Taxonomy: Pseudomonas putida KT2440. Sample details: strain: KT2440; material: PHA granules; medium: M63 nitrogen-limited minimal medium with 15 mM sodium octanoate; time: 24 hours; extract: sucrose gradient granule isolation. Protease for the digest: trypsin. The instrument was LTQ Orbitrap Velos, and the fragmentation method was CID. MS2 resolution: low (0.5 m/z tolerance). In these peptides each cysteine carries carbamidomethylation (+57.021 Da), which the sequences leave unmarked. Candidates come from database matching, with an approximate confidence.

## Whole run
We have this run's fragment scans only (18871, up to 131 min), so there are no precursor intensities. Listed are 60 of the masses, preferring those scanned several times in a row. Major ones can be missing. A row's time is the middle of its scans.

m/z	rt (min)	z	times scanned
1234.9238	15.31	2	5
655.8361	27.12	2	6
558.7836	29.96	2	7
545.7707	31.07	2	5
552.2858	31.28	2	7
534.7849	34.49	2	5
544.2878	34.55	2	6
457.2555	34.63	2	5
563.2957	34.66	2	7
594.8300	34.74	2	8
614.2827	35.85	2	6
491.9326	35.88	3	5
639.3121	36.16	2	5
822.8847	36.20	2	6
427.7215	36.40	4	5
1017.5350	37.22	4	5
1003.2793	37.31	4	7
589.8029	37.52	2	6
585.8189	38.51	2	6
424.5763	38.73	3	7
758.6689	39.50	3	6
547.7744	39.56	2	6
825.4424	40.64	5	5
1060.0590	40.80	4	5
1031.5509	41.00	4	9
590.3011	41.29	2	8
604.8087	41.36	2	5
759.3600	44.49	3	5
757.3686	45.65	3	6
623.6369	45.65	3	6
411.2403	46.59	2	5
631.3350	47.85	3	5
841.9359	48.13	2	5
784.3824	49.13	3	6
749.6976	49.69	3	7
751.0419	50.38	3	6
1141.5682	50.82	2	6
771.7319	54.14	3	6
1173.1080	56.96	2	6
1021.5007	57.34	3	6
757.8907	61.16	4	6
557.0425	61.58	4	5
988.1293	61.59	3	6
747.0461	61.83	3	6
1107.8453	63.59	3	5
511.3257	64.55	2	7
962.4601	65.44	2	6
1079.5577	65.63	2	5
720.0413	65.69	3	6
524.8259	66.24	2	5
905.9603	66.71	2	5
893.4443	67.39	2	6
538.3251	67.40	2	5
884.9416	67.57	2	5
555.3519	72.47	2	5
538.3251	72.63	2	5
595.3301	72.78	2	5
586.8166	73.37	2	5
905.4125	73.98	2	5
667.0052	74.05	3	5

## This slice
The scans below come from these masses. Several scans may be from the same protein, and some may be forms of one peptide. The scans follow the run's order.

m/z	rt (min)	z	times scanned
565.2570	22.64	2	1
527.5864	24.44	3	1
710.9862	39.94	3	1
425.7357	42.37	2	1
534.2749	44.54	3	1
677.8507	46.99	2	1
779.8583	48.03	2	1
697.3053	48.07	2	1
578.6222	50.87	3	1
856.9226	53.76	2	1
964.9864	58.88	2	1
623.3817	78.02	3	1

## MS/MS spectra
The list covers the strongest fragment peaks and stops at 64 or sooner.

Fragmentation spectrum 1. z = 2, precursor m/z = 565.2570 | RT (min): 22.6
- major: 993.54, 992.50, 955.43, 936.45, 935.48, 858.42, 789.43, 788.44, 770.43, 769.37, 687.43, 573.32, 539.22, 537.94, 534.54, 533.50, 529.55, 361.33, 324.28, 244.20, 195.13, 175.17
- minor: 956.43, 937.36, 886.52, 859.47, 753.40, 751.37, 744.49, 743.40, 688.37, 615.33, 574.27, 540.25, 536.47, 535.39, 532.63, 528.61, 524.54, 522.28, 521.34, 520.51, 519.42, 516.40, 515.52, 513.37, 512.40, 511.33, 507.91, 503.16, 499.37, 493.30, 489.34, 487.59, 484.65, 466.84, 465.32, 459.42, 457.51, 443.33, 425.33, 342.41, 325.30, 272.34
Assignments: y1+ +R = 175.17, y3+ +AD = 361.33, y5+ +PD = 573.32, y6+ +N = 687.43, y7+ +T = 788.44, y8+ +F = 935.48, y9+ +G = 992.50, b2+ +HG = 195.13, b4+ +FT = 443.33, b7+ +NPD = 769.37, b9+ +AD = 955.43, b3-H2O+ = 324.28, b4-H2O+ = 425.33, b5-H2O+ = 539.22, b7-H2O+ = 751.37, y5+ M+1 = 574.27, y6+ M+1 = 688.37, y7+ M+1 = 789.43, y8+ M+1 = 936.45, b9+ M+1 = 956.43, y9+ M+1 = 993.54
Rank 1: HGFTNPDADR (90%)

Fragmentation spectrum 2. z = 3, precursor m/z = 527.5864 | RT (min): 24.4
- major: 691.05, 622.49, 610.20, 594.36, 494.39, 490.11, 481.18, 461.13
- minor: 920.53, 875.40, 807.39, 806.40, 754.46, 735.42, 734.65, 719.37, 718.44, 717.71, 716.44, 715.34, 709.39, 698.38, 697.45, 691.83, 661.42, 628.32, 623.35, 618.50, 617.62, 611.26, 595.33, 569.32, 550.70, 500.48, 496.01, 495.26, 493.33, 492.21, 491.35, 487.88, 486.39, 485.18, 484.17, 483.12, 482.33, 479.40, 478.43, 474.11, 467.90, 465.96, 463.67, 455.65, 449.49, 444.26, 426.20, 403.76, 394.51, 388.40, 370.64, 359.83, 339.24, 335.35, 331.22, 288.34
Assignments: y4+ = 481.18, y5+ +I = 594.36, y6+ +D = 709.39, y7+ +P = 806.40, y7++ = 403.76, y9+ +GG = 920.53, y12++ +GEH = 622.49, y13++ +H = 691.05, y14++ +S = 734.65, y14+++ = 490.11, b6+ = 661.42, b7+ +G = 718.44, b7++ = 359.83, b8++ +G = 388.40, b10++ +PD = 494.39, y9++ or y13+++ = 461.13, y4+ M+1 = 482.33, y5+ M+1 = 595.33, b7+ M+1 = 719.37, y7+ M+1 = 807.39
Rank 1: LSHGEHGGPDIGYNK (99%)

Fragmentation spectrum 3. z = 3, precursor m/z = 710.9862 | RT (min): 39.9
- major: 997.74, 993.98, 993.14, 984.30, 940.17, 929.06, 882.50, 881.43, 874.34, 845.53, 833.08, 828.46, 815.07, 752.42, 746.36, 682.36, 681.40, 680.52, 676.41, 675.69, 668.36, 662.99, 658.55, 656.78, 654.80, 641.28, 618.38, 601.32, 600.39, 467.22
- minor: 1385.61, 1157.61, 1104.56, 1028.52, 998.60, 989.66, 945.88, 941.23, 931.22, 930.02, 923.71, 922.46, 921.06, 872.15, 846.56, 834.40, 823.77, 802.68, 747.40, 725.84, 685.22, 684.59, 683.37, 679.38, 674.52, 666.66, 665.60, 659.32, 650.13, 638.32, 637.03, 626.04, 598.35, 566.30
Assignments: y5+ = 618.38, y6+ +K = 746.36, y7+ +V = 845.53, y10++ +FEE = 626.04, y12++ +AE = 725.84, y14++ +VD = 833.08, y16++ +DV = 940.17, y17++ +D = 997.74, b4+ = 467.22, b5+ +V = 566.30, b6+ +D = 681.40, b7+ +A = 752.42, b8+ +E = 881.43, b9+ +F = 1028.52, b10+ +E = 1157.61, b12+ +EV = 1385.61, b14++ +KD = 815.07, b15++ +N = 872.15, b16++ +N = 929.06, b17++ +K = 993.14, y5-H2O+ = 600.39, y7-NH3+ = 828.46, b6+ M+1 = 682.36, y6+ M+1 = 747.40, y7+ M+1 = 846.56
Rank 1: HDDVVDAEFEEVKDNNKQ (99%)

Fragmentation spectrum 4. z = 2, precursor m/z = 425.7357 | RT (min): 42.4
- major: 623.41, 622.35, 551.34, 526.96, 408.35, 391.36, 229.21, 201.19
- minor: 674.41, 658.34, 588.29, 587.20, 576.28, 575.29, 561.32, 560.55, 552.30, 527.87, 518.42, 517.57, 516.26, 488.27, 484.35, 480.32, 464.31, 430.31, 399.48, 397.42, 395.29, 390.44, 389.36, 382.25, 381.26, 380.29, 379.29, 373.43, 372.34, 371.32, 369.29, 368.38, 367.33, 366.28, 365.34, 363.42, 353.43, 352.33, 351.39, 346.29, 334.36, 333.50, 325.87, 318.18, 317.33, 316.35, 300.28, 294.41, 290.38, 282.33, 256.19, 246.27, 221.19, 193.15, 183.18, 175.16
Assignments: y3+ +GYK = 367.33, y4+ +L = 480.32, y5+ +A = 551.34, y6+ +A = 622.35, b2+ +DL = 229.21, b3+ +A = 300.28, b4+ +A = 371.32, b5+ +L = 484.35, a2+ = 201.19, y5+ M+1 = 552.30, y6+ M+1 = 623.41
Rank 1: DLAALGYK (98%)

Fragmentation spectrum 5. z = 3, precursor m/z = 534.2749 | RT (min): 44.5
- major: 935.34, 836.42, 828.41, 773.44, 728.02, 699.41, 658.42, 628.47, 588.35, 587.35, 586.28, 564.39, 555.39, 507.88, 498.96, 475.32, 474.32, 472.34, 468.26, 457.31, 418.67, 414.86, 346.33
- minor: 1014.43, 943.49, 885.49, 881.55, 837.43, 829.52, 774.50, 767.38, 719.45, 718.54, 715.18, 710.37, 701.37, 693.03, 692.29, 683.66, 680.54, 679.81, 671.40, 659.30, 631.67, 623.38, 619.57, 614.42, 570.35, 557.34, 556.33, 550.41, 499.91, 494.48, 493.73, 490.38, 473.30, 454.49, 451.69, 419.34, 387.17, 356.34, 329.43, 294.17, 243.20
Assignments: y6+ = 587.35, y7+ +A = 658.42, y8+ +D = 773.44, y8++ = 387.17, b7+ = 828.41, b7++ = 414.86, b8+ +D = 943.49, b8++ = 472.34, b9+ +A = 1014.43, b9++ = 507.88, b13++ = 671.40, b14++ +I = 728.02, y2-NH3+ = 243.20, y6-NH3+ = 570.35, b9-H2O++ = 498.96, y6+ M+1 = 588.35, y7+ M+1 = 659.30, y8+ M+1 = 774.50, b7+ M+1 = 829.52
Rank 1: AFYM[Oxidation]SLVDAAGQAIK (40%); none of these (60%)

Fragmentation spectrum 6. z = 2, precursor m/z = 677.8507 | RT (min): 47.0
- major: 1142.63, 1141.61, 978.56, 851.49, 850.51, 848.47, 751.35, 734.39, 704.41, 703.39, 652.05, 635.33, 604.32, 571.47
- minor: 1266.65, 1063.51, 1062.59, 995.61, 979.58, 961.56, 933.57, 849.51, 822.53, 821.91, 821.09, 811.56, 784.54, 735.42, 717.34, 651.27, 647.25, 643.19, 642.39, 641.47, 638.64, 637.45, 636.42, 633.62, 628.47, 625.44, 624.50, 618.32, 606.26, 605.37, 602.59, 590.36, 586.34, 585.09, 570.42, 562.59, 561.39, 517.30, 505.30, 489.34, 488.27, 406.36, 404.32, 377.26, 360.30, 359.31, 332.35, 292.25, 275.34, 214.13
Assignments: y3+ +GAK = 275.34, y4+ +E = 404.32, y5+ +I = 517.30, y6+ +S = 604.32, y7+ +V = 703.39, y8+ +F = 850.51, y9+ +Q = 978.56, y10+ +Y = 1141.61, y10++ = 571.47, y11++ +N = 628.47, b2+ +VN = 214.13, b3+ +Y = 377.26, b4+ +Q = 505.30, b6+ +FV = 751.35, y6-H2O+ = 586.34, y9-NH3+ = 961.56, b3-H2O+ = 359.31, b3-NH3+ = 360.30, b4-NH3+ = 488.27, b5-NH3+ = 635.33, b6-NH3+ = 734.39, b8-H2O+ = 933.57, b9-H2O+ = 1062.59, b9-NH3+ = 1063.51, y6+ M+1 = 605.37, b5-NH3+ M+1 = 636.42, y7+ M+1 = 704.41, b6-NH3+ M+1 = 735.42, y8+ M+1 = 851.49, y9+ M+1 = 979.58, y10+ M+1 = 1142.63
Rank 1: VNYQFVSIEGAK (99%)

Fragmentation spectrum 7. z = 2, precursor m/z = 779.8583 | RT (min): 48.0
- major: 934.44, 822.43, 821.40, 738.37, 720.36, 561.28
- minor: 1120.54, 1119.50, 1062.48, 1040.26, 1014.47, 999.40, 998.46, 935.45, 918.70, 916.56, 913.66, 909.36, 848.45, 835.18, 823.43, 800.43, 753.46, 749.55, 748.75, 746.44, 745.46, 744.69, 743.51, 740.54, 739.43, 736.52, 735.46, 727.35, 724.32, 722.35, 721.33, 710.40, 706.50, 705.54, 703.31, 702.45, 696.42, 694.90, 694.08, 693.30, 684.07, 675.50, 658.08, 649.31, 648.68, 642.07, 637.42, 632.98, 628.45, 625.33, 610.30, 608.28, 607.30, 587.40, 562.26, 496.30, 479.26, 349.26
Assignments: y3+ +SSR = 349.26, y5+ +PD = 561.28, y6+ +Y = 724.32, y7+ +P = 821.40, y8+ +L = 934.44, y9+ +Q = 1062.48, y10+ +G = 1119.50, y11++ +Y = 642.07, b5+ = 625.33, b6+ +L = 738.37, b8+ +PY = 998.46, y8-H2O+ = 916.56, b4-H2O+ = 479.26, b5-H2O+ = 607.30, b6-H2O+ = 720.36, a6+ = 710.40, y5+ M+1 = 562.26, b6+ M+1 = 739.43, y7+ M+1 = 822.43, y8+ M+1 = 935.45, b8+ M+1 = 999.40, y10+ M+1 = 1120.54
Rank 1: EFYGQLPYPDSSR (99%)

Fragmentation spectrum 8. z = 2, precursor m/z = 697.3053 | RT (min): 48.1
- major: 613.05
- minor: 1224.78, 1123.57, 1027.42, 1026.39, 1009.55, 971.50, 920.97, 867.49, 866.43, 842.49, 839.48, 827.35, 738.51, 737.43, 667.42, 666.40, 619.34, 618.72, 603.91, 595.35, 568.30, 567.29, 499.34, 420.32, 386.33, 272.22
Assignments: y4+ = 420.32, y5+ +F = 567.29, y6+ +V = 666.40, y7+ +A = 737.43, y8+ +E = 866.43, y9+ +C = 1026.39, y10++ +Y = 595.35, b7+ = 827.35, y9-NH3+ = 1009.55, y5+ M+1 = 568.30, y6+ M+1 = 667.42, y7+ M+1 = 738.51, y8+ M+1 = 867.49, y9+ M+1 = 1027.42
Rank 1: FGYCEAVFSDAK (99%)

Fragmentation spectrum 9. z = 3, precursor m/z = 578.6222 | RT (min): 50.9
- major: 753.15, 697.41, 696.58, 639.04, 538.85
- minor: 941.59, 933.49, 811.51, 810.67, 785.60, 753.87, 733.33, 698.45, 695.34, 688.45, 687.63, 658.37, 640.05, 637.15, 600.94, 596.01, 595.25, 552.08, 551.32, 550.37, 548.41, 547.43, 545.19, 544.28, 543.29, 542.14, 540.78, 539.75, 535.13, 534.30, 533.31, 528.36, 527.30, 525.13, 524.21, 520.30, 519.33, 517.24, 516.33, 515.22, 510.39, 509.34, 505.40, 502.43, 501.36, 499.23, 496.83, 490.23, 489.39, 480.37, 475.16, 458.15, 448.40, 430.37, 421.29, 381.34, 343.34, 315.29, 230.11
Assignments: y3+ +FVR = 421.29, y4+ +L = 534.30, y9++ = 538.85, y11++ +SL = 639.04, y12++ +D = 696.58, y13++ +I = 753.15, y14++ +D = 810.67, b3+ +GGD = 230.11, b5+ +ID = 458.15, b7+ +SL = 658.37, y12-H2O++ = 687.63
Rank 1: GGDIDSLGNHAYLFVR (99%)

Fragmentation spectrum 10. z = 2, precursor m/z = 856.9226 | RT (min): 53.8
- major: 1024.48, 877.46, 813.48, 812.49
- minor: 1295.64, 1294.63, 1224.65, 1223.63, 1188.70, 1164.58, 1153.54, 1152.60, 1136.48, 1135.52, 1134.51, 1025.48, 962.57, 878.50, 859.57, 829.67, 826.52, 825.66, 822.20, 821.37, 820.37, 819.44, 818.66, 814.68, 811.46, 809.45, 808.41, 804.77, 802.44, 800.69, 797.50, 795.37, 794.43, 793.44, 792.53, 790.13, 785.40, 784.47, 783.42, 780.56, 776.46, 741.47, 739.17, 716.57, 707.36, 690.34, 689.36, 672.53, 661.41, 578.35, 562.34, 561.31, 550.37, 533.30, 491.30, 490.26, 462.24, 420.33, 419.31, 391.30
Assignments: y4+ = 550.37, y7+ +PTE = 877.46, y8+ +F = 1024.48, y9+ +Q = 1152.60, y10+ +A = 1223.63, y11+ +A = 1294.63, y12++ +H = 716.57, b4+ = 419.31, b5+ +A = 490.26, b6+ +A = 561.31, b7+ +Q = 689.36, y9-H2O+ = 1134.51, a4+ = 391.30, a5+ = 462.24, a8+ = 808.41, b4+ M+1 = 420.33, b5+ M+1 = 491.30, b6+ M+1 = 562.34, b7+ M+1 = 690.34, y7+ M+1 = 878.50, y8+ M+1 = 1025.48, y9+ M+1 = 1153.54, y10+ M+1 = 1224.65, y11+ M+1 = 1295.64
Rank 1: [Gln->pyro-Glu]-QGIHAAQFPTEEVFR (99%)

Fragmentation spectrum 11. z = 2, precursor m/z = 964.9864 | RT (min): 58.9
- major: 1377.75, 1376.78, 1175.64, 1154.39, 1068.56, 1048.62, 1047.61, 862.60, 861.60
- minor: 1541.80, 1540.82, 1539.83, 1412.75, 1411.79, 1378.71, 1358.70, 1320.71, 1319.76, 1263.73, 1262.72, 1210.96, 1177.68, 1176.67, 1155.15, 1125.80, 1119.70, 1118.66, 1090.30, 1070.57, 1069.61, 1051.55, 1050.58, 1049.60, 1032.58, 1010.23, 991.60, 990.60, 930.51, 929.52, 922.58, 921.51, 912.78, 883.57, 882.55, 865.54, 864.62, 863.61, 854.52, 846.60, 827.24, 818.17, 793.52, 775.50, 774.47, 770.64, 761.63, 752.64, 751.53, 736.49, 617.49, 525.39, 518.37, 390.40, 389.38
Assignments: y3+ +TLR = 389.38, y4+ +E = 518.37, y5+ +V = 617.49, y7+ +PF = 861.60, y8+ +E = 990.60, y9+ +G = 1047.61, y10+ +A = 1118.66, y11+ +G = 1175.64, y12+ +S = 1262.72, y13+ +G = 1319.76, y14+ +G = 1376.78, y15+ +Y = 1539.83, y15++ = 770.64, y16++ +L = 827.24, b9+ = 882.55, b11+ +GE = 1068.56, b14+ +PFV = 1411.79, b15+ +E = 1540.82, y14-H2O+ = 1358.70, b7-H2O+ = 736.49, b8-H2O+ = 793.52, b9-H2O+ = 864.62, b10-H2O+ = 921.51, b11-H2O+ = 1050.58, a4+ = 525.39, a9+ = 854.52, y7+ M+1 = 862.60, b9-H2O+ M+1 = 865.54, b9+ M+1 = 883.57, b10-H2O+ M+1 = 922.58, y8+ M+1 = 991.60, y9+ M+1 = 1048.62, b11-H2O+ M+1 = 1051.55, b11+ M+1 = 1069.61, y10+ M+1 = 1119.70, y11+ M+1 = 1176.67, y12+ M+1 = 1263.73, y13+ M+1 = 1320.71, y14+ M+1 = 1377.75, b14+ M+1 = 1412.75, b15+ M+1 = 1541.80
Rank 1: IYLYGGSGAGEPFVETLR (99%)

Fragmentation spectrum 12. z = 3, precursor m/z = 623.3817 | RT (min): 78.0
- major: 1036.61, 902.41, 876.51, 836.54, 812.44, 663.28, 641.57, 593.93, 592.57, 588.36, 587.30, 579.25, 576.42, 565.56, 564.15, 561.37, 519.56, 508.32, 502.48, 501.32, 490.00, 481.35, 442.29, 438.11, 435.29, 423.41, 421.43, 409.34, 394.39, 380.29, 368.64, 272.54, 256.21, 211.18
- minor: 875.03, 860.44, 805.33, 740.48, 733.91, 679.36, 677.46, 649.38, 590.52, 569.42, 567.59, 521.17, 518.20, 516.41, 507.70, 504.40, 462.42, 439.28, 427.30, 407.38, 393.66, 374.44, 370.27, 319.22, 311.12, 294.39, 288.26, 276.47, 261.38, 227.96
Assignments: none made
Rank 1: unassigned

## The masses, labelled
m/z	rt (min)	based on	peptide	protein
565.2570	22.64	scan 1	HGFTNPDADR	Dienelactone hydrolase family protein (Q88NM3)
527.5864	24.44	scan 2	LSHGEHGGPDIGYNK	Dienelactone hydrolase family protein (Q88NM3)
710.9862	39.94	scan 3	HDDVVDAEFEEVKDNNKQ	dnaK
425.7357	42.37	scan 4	DLAALGYK	Dienelactone hydrolase family protein (Q88NM3)
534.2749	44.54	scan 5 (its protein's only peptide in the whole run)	AFYM[Oxidation]SLVDAAGQAIK (only a guess)	Uncharacterized protein (A5W9D6), if the peptide is right (rests on one peptide)
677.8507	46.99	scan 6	VNYQFVSIEGAK	Dienelactone hydrolase family protein (Q88NM3)
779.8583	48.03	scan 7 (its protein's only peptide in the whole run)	EFYGQLPYPDSSR	Acetyltransferase, GNAT family (Q88QF3) (rests on one peptide)
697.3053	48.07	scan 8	FGYCEAVFSDAK	Uncharacterized protein (Q88HB9)
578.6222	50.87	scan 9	GGDIDSLGNHAYLFVR	Uncharacterized protein (Q88HB9)
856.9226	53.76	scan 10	[Gln->pyro-Glu]-QGIHAAQFPTEEVFR	Uncharacterized protein (Q88HB9)
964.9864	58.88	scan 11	IYLYGGSGAGEPFVETLR	Uncharacterized protein (Q88HB9)
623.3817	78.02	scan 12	unknown	-

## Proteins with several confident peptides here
- Scans 1, 2, 4 and 6: 4 peptides of Dienelactone hydrolase family protein (PP_1184, Q88NM3). These scans cover residues 73-80 and 210-246 of its 265 residues.
- Scans 8, 9, 10 and 11: 4 peptides of Uncharacterized protein (PP_3441, Q88HB9). These scans cover residues 171-185, 224-235, 281-296 and 349-366 of its 384 residues.